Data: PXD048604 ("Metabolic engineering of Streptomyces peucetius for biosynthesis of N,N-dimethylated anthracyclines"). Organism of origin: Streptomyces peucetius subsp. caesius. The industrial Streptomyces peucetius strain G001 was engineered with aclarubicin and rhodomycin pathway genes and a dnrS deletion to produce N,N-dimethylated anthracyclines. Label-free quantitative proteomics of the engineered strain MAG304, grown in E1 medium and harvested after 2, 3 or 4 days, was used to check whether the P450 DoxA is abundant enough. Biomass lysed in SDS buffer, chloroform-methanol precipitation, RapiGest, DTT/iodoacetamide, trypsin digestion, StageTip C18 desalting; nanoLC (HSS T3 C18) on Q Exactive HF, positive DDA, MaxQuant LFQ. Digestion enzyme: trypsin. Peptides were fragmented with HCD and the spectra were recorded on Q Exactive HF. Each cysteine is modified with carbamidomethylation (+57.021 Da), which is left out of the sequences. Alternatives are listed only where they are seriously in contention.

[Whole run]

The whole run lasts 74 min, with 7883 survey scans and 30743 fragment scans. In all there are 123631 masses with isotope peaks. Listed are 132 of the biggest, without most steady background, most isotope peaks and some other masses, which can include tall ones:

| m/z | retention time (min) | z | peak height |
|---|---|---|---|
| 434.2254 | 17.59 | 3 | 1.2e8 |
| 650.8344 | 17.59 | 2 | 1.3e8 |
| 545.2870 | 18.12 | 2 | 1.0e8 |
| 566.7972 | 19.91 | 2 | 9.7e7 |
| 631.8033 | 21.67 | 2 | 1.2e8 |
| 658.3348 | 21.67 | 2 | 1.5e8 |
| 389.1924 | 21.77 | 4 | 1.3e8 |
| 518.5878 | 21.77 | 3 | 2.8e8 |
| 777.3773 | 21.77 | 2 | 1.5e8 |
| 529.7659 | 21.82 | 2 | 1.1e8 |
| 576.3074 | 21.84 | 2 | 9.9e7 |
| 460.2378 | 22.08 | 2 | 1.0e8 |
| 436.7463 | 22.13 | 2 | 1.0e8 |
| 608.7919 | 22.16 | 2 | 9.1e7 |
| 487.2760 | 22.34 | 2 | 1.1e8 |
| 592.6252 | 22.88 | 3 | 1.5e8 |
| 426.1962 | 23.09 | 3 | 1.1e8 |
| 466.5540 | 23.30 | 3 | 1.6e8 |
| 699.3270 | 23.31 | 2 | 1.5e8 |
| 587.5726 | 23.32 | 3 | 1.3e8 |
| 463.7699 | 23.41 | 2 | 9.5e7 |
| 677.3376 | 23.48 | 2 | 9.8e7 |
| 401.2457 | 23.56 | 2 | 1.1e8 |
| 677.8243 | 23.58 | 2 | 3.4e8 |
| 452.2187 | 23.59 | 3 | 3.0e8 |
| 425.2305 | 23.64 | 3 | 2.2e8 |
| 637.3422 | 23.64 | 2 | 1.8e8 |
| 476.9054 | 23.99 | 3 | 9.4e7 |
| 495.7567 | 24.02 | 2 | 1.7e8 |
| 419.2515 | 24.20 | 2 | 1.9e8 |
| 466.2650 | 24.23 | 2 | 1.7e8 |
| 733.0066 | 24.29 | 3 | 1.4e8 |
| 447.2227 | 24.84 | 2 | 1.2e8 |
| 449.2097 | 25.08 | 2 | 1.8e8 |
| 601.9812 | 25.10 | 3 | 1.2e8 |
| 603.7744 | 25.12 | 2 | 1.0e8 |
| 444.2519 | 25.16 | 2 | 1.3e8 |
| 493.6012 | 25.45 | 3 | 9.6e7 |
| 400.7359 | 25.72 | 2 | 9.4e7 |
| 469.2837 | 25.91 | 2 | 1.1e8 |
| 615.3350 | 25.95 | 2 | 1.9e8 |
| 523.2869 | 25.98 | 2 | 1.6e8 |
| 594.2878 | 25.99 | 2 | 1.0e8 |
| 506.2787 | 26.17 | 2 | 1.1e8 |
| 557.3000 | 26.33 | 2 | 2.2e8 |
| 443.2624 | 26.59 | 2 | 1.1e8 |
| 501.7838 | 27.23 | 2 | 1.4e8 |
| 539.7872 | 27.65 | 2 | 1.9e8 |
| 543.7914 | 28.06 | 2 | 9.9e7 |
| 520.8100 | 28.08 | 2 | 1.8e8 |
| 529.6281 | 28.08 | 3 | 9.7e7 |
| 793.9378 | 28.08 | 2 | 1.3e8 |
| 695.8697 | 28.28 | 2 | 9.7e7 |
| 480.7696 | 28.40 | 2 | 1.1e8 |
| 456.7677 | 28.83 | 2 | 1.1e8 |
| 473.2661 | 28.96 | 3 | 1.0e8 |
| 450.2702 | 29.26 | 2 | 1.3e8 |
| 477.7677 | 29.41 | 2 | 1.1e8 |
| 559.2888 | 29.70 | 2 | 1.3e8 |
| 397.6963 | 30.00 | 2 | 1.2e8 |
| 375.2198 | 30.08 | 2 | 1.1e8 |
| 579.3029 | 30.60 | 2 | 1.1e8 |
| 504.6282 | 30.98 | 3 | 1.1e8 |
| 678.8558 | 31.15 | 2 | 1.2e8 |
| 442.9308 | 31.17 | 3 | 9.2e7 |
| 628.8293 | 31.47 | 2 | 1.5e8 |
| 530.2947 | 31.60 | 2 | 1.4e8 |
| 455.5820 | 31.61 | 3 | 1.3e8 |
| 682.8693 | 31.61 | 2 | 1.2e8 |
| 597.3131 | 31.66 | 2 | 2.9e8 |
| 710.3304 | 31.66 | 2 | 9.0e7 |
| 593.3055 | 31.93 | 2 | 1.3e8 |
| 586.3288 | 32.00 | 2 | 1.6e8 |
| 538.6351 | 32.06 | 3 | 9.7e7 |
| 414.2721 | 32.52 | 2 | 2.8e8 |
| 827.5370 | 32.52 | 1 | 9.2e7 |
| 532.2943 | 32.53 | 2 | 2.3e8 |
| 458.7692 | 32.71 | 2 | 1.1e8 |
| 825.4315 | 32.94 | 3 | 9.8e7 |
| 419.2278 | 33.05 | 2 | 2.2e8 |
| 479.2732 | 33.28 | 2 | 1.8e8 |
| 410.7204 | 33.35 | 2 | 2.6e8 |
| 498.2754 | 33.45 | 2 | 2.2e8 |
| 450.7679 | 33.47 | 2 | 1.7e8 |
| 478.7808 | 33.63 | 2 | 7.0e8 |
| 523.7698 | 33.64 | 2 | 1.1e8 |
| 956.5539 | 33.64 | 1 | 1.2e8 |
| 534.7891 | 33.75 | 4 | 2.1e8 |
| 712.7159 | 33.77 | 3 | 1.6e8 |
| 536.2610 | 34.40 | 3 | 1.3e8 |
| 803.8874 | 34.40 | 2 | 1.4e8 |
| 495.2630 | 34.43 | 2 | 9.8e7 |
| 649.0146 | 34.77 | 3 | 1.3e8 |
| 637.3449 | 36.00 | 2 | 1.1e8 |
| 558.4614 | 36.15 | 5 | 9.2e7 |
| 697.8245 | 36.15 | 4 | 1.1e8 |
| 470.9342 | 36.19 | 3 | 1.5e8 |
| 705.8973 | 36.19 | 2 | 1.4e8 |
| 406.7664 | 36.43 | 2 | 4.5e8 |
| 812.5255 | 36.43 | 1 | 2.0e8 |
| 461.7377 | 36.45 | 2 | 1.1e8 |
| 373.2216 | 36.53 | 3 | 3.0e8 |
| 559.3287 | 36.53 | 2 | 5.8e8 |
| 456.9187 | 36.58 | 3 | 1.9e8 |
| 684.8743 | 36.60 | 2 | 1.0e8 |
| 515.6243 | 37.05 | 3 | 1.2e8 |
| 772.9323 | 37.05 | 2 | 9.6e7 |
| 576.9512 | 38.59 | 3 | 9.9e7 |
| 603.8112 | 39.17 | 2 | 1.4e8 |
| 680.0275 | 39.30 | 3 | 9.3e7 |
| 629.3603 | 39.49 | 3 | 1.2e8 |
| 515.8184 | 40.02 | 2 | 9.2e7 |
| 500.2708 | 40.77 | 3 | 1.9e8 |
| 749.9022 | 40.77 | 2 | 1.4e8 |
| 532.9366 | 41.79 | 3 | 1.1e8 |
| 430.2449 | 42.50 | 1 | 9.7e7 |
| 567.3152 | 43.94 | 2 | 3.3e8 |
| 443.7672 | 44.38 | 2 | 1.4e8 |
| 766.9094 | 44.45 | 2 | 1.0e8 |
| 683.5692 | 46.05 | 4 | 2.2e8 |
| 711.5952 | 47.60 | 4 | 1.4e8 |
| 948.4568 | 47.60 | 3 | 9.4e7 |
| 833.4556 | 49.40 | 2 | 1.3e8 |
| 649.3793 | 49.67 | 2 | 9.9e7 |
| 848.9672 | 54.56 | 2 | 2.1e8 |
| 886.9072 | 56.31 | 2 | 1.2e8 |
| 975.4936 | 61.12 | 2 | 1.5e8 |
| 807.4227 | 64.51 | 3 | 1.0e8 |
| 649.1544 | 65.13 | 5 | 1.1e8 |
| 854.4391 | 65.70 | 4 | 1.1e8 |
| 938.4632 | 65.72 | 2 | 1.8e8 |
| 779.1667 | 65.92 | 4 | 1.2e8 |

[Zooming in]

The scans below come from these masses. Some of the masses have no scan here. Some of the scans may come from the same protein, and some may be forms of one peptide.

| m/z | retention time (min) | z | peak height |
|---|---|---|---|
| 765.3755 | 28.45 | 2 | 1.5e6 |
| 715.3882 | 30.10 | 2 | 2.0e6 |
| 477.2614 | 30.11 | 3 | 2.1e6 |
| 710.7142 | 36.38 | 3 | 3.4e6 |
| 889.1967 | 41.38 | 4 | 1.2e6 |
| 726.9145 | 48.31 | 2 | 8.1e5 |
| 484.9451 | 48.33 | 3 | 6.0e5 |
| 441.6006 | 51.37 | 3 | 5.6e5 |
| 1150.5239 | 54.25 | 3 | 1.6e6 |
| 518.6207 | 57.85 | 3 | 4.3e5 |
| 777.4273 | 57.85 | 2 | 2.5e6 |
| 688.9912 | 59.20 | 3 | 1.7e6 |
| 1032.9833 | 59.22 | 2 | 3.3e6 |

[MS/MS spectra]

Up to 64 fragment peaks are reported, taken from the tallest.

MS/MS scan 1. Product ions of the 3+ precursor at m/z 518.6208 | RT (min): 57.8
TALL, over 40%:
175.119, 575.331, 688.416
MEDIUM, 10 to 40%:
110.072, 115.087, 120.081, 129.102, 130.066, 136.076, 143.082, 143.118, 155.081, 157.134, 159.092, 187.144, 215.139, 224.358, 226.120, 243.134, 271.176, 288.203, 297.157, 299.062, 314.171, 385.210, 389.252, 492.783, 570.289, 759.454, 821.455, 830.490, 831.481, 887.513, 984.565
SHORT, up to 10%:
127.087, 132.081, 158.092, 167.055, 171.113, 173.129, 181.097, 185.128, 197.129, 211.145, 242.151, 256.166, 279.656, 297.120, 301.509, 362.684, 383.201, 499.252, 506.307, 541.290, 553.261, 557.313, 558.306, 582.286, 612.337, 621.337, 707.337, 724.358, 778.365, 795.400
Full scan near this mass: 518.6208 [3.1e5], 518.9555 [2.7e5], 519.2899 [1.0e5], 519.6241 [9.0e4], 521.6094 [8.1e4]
Sequences that fit:
1. AALEANPGAALWTLR, firm
What each peak is: 115.087 [a2] | 127.087 [internal-PG-CO] | 143.082 [b2] | 155.081 [internal-PG] | 157.134 [internal-AL-CO] | 158.092 [y1-NH3] | 159.092 [Imm-W] | 175.119 [y1] | 185.128 [internal-AL] | 187.144 [internal-TL-CO] | 197.129 [internal-TL-H2O] | 215.139 [internal-TL] | 226.120 [internal-PGA] | 243.134 [internal-LE] | 256.166 [b3] | 271.176 [y2-NH3] | 279.656 [y4-NH3(2+)] | 288.203 [y2] | 297.157 [internal-PGAA] | 314.171 [internal-ALE] | 385.210 [b4] | 389.252 [y3] | 492.783 [y9(2+)] | 541.290 [y10-NH3(2+)] | 553.261 [b6-NH3] | 558.306 [y4-NH3] | 570.289 [b6] | 575.331 [y4] | 688.416 [y5] | 707.337 [b8-NH3] | 724.358 [b8] | 759.454 [y6] | 795.400 [b9] | 830.490 [y7] | 887.513 [y8] | 984.565 [y9]

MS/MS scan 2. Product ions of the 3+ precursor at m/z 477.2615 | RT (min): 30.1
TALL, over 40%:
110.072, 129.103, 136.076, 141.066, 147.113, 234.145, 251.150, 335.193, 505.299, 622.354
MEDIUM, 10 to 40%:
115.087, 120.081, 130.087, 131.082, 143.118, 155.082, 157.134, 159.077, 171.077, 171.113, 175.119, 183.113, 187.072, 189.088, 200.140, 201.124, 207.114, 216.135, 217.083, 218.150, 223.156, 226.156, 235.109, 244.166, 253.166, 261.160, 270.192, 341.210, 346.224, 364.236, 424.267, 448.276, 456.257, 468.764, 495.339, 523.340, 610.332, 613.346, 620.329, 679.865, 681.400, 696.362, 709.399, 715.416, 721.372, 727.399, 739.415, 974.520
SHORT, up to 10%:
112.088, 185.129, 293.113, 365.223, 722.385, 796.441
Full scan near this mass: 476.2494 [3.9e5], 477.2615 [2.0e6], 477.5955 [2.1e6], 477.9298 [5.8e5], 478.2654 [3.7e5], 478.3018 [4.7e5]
Sequences that fit:
1. ADIRPGVTDGLTSK, firm
Protein: MTH1187 family thiamine-binding protein (OGH68_25240, A0ABY6IBT9)
What each peak is: 112.088 [Imm-R-NH3] | 129.103 [y1-H2O] | 130.087 [y1-NH3] | 147.113 [y1] | 159.077 [a2] | 187.072 [b2] | 216.135 [y2-H2O] | 234.145 [y2] | 335.193 [y3] | 424.267 [internal-IRPG] | 448.276 [y4] | 456.257 [b4] | 505.299 [y5] | 610.332 [b6] | 613.346 [y12-H2O(2+)] | 620.329 [y6] | 622.354 [y12(2+)] | 679.865 [y13(2+)] | 681.400 [a7] | 709.399 [b7] | 721.372 [y7] | 974.520 [y10]

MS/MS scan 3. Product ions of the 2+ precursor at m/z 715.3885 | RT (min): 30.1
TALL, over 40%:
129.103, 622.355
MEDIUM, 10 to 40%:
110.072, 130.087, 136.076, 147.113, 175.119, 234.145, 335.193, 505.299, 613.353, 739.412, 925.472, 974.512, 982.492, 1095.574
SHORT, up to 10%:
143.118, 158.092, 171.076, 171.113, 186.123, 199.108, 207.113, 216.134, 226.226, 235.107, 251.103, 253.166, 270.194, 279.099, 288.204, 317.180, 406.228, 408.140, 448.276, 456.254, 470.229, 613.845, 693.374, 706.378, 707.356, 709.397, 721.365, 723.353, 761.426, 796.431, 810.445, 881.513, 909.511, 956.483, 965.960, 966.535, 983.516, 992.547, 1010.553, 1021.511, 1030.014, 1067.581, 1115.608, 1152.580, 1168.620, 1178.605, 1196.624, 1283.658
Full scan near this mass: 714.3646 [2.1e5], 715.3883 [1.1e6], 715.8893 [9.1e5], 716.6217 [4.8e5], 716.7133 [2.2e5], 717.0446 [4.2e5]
Same neutral mass as scan 2, in a different charge state and at about the same time. Shared peaks include scan 2's y1, y2, y3, y4, y5, y7, y10 and y12(2+).
Sequences that fit:
1. ADIRPGVTDGLTSK, firm
Protein: MTH1187 family thiamine-binding protein (OGH68_25240, A0ABY6IBT9)
What each peak is: 129.103 [y1-H2O] | 130.087 [y1-NH3] | 143.118 [internal-GL-CO] | 147.113 [y1] | 171.113 [internal-GL] | 216.134 [y2-H2O] | 234.145 [y2] | 270.194 [internal-IR] | 317.180 [y3-H2O] | 335.193 [y3] | 448.276 [y4] | 456.254 [b4] | 505.299 [y5] | 613.353 [y12-H2O(2+)] | 613.845 [y12-NH3(2+)] | 622.355 [y12(2+)] | 706.378 [parent-H2O(2+)] | 709.397 [b7] | 721.365 [y7] | 810.445 [b8] | 925.472 [b9] | 974.512 [y10] | 982.492 [b10] | 1067.581 [a11] | 1095.574 [b11] | 1178.605 [b12-H2O] | 1196.624 [b12] | 1283.658 [b13]

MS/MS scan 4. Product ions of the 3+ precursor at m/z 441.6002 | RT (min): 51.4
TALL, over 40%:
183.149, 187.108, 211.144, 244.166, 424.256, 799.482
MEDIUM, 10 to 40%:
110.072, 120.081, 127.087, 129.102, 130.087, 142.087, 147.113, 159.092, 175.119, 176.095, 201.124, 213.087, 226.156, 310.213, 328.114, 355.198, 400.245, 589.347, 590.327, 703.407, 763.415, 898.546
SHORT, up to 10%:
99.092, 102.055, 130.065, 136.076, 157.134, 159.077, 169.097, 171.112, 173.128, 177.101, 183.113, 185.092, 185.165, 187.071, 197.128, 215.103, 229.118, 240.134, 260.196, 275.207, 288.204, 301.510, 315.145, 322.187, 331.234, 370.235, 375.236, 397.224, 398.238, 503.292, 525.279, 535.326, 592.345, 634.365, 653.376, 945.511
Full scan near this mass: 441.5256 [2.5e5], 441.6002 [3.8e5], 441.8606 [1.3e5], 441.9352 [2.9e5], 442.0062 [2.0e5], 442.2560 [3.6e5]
Sequences that fit:
1. DVPLVPLWQKK, firm
What each peak is: 129.102 [y1-H2O] | 130.087 [y1-NH3] | 147.113 [y1] | 159.092 [Imm-W] | 187.108 [a2] | 215.103 [b2] | 275.207 [y2] | 310.213 [internal-VPL] | 370.235 [y9(3+)] | 397.224 [internal-PLW] | 400.245 [y6(2+)] | 525.279 [internal-PLWQ] | 589.347 [y4] | 653.376 [internal-PLWQK] | 799.482 [y6] | 898.546 [y7]

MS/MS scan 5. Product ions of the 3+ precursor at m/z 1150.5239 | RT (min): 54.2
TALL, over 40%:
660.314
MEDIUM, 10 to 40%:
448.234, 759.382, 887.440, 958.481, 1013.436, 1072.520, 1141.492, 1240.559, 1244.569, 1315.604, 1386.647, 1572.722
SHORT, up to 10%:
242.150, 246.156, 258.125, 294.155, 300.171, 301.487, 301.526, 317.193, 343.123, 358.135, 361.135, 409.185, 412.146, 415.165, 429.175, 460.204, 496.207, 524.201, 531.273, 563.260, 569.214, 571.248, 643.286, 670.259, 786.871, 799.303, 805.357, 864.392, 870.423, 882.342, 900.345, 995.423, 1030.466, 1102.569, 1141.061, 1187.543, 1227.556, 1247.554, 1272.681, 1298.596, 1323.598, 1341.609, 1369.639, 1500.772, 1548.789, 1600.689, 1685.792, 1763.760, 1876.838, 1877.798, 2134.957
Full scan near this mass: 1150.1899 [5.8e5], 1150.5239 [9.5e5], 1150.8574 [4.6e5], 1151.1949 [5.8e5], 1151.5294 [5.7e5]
Sequences that fit:
1. GHVDCTETLQVTGSDYIWAAGDNAQVPDMAAR picked at isotope +1, firm
What each peak is: 242.150 [internal-LQ] | 246.156 [y2] | 258.125 [internal-WA] | 294.155 [b3] | 300.171 [internal-IW] | 317.193 [y3] | 358.135 [internal-AGDN] | 361.135 [internal-TGSD] | 409.185 [b4] | 415.165 [internal-PDMA] | 429.175 [internal-DNAQ] | 448.234 [y4] | 563.260 [y5] | 569.214 [b5] | 571.248 [b10(2+)] | 643.286 [y6-NH3] | 660.314 [y6] | 670.259 [b6] | 759.382 [y7] | 786.871 [y15(2+)] | 799.303 [b7] | 882.342 [b8-H2O] | 887.440 [y8] | 900.345 [b8] | 958.481 [y9] | 995.423 [b9-H2O] | 1013.436 [b9] | 1072.520 [y10] | 1141.492 [b10] | 1187.543 [y11] | 1240.559 [b11] | 1244.569 [y12] | 1315.604 [y13] | 1323.598 [b12-H2O] | 1341.609 [b12] | 1386.647 [y14] | 1572.722 [y15] | 1600.689 [b15] | 1685.792 [y16] | 1763.760 [b16] | 1876.838 [b17]

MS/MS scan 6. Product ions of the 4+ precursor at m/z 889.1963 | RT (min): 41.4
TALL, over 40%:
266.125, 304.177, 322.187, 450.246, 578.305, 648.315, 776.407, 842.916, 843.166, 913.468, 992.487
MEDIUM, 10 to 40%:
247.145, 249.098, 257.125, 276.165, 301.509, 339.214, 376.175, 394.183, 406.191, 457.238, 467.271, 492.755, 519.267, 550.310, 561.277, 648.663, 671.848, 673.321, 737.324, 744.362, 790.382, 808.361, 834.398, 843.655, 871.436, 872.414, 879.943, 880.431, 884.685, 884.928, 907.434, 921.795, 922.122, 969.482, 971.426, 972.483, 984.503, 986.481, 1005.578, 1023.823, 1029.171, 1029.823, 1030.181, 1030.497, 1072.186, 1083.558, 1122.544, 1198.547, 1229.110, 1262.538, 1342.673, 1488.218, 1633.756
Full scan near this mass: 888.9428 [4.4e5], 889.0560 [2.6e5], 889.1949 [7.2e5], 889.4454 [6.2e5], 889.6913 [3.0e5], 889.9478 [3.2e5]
Sequences that fit:
1. AIHQQPDGSYVLSVDRIDTDGTTVAHKEIACR picked at isotope +1, good
What each peak is: 257.125 [internal-QQ] | 266.125 [internal-HQ] | 304.177 [b3-H2O] | 322.187 [b3] | 394.183 [internal-HQQ] | 406.191 [y3] | 450.246 [b4] | 457.238 [y7(2+)] | 492.755 [y8(2+)] | 519.267 [y4] | 550.310 [a5] | 561.277 [b5-NH3] | 578.305 [b5] | 648.315 [y5] | 671.848 [y12(2+)] | 776.407 [y6] | 790.382 [b7] | 842.916 [y30(4+)] | 843.166 [y30(4+) isotope] | 884.685 [parent-NH3(4+)] | 884.928 [y16-H2O(2+)] | 913.468 [y7] | 921.795 [y25(3+)] | 922.122 [y25(3+) isotope] | 984.503 [y8] | 992.487 [y27(3+)] | 1083.558 [y9] | 1122.544 [y20(2+)] | 1342.673 [y12] | 1488.218 [y27(2+)]

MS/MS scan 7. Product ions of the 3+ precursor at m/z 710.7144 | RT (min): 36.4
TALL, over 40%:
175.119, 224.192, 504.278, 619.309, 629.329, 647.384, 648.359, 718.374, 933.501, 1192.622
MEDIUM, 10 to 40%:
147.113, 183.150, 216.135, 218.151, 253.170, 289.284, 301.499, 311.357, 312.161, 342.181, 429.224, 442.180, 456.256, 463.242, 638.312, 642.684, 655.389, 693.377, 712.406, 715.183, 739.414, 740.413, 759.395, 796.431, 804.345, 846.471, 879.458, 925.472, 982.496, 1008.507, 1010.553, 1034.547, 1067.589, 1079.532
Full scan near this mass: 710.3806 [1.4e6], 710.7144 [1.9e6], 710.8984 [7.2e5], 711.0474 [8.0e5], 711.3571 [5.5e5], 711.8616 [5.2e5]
Sequences that fit:
1. ADIRPGVTDGLTSKVDTVER picked at isotope +1, firm
Protein: MTH1187 family thiamine-binding protein (OGH68_25240, A0ABY6IBT9)
What each peak is: 175.119 [y1] | 456.256 [b4] | 463.242 [b9(2+)] | 504.278 [y4] | 619.309 [y5] | 648.359 [y18(3+)] | 718.374 [y6] | 846.471 [y7] | 925.472 [b9] | 933.501 [y8] | 982.496 [b10] | 1034.547 [y9]

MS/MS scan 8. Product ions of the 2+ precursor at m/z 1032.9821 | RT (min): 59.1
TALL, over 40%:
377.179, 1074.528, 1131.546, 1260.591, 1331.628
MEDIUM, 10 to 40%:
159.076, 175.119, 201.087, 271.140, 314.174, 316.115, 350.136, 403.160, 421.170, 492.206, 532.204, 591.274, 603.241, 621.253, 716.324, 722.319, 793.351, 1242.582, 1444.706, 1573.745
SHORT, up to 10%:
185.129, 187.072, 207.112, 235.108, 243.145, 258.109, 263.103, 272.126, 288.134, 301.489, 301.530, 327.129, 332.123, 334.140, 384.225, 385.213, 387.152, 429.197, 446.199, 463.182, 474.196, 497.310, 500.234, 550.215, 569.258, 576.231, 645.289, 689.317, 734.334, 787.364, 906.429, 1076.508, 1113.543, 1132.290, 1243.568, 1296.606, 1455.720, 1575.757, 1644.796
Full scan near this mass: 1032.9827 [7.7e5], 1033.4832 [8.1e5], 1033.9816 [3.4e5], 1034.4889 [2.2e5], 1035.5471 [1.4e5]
Sequences that fit:
1. ASFDAELAEGPALAMVDSDR, firm
What each peak is: 159.076 [b2] | 175.119 [y1] | 185.129 [internal-LA] | 187.072 [internal-DA] | 201.087 [internal-AE] | 207.112 [internal-SF-CO] | 235.108 [internal-SF] | 258.109 [internal-AEG] | 263.103 [internal-FD] | 288.134 [b3-H2O] | 314.174 [internal-AEL] | 316.115 [internal-DAE] | 332.123 [internal-SFD-H2O] | 334.140 [internal-FDA] | 350.136 [internal-SFD] | 377.179 [y3] | 403.160 [b4-H2O] | 421.170 [b4] | 429.197 [internal-DAEL] | 463.182 [internal-FDAE] | 474.196 [b5-H2O] | 492.206 [b5] | 591.274 [y5] | 603.241 [b6-H2O] | 621.253 [b6] | 716.324 [b7-H2O] | 722.319 [y6] | 734.334 [b7] | 787.364 [b8-H2O] | 793.351 [y7] | 906.429 [y8] | 1074.528 [y10] | 1113.543 [y11-H2O] | 1131.546 [y11] | 1242.582 [y12-H2O] | 1243.568 [y12-NH3] | 1260.591 [y12] | 1331.628 [y13] | 1444.706 [y14] | 1573.745 [b16] | 1644.796 [y16]

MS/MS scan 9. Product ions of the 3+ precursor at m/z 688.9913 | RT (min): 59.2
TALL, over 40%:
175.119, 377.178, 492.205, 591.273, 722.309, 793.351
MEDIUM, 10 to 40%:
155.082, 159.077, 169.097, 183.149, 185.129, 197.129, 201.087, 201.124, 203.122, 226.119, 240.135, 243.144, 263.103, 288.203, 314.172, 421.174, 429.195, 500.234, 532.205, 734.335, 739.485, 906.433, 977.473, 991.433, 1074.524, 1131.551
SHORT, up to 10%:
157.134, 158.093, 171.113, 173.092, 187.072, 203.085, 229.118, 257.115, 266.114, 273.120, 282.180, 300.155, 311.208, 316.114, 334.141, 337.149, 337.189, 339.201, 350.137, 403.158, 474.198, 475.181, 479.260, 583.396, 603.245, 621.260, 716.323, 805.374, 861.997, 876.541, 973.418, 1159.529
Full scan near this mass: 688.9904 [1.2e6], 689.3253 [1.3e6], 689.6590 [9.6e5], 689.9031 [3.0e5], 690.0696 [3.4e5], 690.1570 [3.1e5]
Same neutral mass as scan 8, at another charge and at about the same time. Shared peaks include that scan's y1, y3, y5, y6, y7, y8, y10 and y11.
Sequences that fit:
1. ASFDAELAEGPALAMVDSDR, firm
What each peak is: 155.082 [internal-GP] | 157.134 [internal-LA-CO] | 158.093 [y1-NH3] | 159.077 [b2] | 169.097 [internal-PA] | 173.092 [internal-AE-CO] | 175.119 [y1] | 185.129 [internal-LA] | 187.072 [internal-DA] | 201.087 [internal-AE] | 203.085 [internal-AM] | 226.119 [internal-GPA] | 263.103 [internal-FD] | 273.120 [y2-NH3] | 282.180 [internal-PAL] | 314.172 [internal-AEL] | 316.114 [internal-DAE] | 334.141 [internal-FDA] | 339.201 [internal-GPAL] | 350.137 [internal-SFD] | 377.178 [y3] | 403.158 [b4-H2O] | 421.174 [b4] | 429.195 [internal-DAEL] | 474.198 [b5-H2O] | 475.181 [y4-NH3] | 492.205 [b5] | 591.273 [y5] | 603.245 [b6-H2O] | 621.260 [b6] | 716.323 [b7-H2O] | 722.309 [y6] | 734.335 [b7] | 793.351 [y7] | 805.374 [b8] | 906.433 [y8] | 973.418 [b10-H2O] | 977.473 [y9] | 991.433 [b10] | 1074.524 [y10] | 1131.551 [y11] | 1159.529 [b12]

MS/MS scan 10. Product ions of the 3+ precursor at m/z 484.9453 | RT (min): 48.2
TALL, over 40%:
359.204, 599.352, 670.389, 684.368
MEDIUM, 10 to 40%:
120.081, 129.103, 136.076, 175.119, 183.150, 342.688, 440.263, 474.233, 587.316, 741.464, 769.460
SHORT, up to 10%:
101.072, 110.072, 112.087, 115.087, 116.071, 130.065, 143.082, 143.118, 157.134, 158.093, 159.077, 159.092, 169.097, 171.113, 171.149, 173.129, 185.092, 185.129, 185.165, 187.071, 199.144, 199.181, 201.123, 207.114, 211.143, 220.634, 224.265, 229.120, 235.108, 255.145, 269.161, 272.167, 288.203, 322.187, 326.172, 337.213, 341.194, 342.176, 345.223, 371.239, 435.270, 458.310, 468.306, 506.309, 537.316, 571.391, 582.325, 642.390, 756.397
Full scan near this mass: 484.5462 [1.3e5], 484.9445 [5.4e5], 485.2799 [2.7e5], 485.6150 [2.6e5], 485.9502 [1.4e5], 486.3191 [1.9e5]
Sequences that fit:
1. RTLLDAVPLDPSR, firm
What each peak is: 112.087 [Imm-R-NH3] | 143.118 [internal-AV-CO] | 158.093 [y1-NH3] | 159.077 [internal-DA-CO] | 171.113 [internal-AV] | 175.119 [y1] | 183.150 [internal-PL-CO] | 185.092 [internal-PS] | 187.071 [internal-DA] | 201.123 [internal-LD-CO] | 211.143 [internal-PL] | 229.120 [internal-LD] | 326.172 [internal-PLD] | 341.194 [y3-H2O] | 342.176 [y3-NH3] | 342.688 [y6(2+)] | 359.204 [y3] | 371.239 [b3] | 474.233 [y4] | 582.325 [b5-NH3] | 587.316 [y5] | 599.352 [b5] | 642.390 [a6] | 670.389 [b6] | 684.368 [y6] | 741.464 [a7] | 769.460 [b7]

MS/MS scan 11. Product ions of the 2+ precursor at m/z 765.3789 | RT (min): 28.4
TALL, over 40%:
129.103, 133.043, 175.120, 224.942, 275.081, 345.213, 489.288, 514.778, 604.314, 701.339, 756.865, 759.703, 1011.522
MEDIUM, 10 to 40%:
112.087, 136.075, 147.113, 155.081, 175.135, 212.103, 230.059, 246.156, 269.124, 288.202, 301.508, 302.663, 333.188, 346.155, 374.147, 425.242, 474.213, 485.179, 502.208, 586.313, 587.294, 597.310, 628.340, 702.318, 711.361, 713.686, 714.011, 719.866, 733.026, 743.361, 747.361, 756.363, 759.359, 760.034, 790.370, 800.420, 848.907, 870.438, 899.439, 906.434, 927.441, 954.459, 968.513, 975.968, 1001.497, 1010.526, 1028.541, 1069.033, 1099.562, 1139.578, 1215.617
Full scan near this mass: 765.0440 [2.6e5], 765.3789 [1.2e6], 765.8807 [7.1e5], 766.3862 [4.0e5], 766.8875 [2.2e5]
Sequences that fit:
1. CNVGAPVIDDRTGR, good
What each peak is: 112.087 [Imm-R-NH3] | 133.043 [a1] | 175.120 [y1] | 275.081 [b2] | 333.188 [y3] | 346.155 [a3] | 374.147 [b3] | 425.242 [internal-PVID] | 474.213 [a5] | 485.179 [b5-NH3] | 489.288 [y4] | 502.208 [b5] | 514.778 [y9(2+)] | 586.313 [y5-H2O] | 587.294 [y5-NH3] | 604.314 [y5] | 628.340 [y12(2+)] | 701.339 [y6-H2O] | 702.318 [y6-NH3] | 756.363 [parent-H2O(2+)] | 756.865 [parent-NH3(2+)] | 1010.526 [y9-H2O] | 1011.522 [y9-NH3] | 1028.541 [y9] | 1139.578 [y11-NH3]

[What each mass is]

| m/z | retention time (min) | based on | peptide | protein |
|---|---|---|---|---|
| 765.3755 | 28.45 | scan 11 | CNVGAPVIDDRTGR | - |
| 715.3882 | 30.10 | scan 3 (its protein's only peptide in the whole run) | ADIRPGVTDGLTSK | MTH1187 family thiamine-binding protein (A0ABY6IBT9) (rests on one peptide) |
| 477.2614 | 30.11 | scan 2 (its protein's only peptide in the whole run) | ADIRPGVTDGLTSK | MTH1187 family thiamine-binding protein (A0ABY6IBT9) (rests on one peptide) |
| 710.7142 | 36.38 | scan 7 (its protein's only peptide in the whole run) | ADIRPGVTDGLTSKVDTVER picked at isotope +1 | MTH1187 family thiamine-binding protein (A0ABY6IBT9) (rests on one peptide) |
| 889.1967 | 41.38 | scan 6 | AIHQQPDGSYVLSVDRIDTDGTTVAHKEIACR picked at isotope +1 | - |
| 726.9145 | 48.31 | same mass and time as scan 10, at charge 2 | RTLLDAVPLDPSR | - |
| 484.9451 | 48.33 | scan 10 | RTLLDAVPLDPSR | - |
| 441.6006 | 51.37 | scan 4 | DVPLVPLWQKK | - |
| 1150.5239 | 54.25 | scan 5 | GHVDCTETLQVTGSDYIWAAGDNAQVPDMAAR picked at isotope +1 | - |
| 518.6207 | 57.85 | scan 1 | AALEANPGAALWTLR | - |
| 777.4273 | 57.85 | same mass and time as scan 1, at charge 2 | AALEANPGAALWTLR | - |
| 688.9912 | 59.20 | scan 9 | ASFDAELAEGPALAMVDSDR | - |
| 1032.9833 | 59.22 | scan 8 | ASFDAELAEGPALAMVDSDR | - |

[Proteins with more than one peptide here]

- Scans 2, 3 and 7: 2 peptides of MTH1187 family thiamine-binding protein (OGH68_25240, A0ABY6IBT9). These scans cover residues 74-93 of its 97 residues.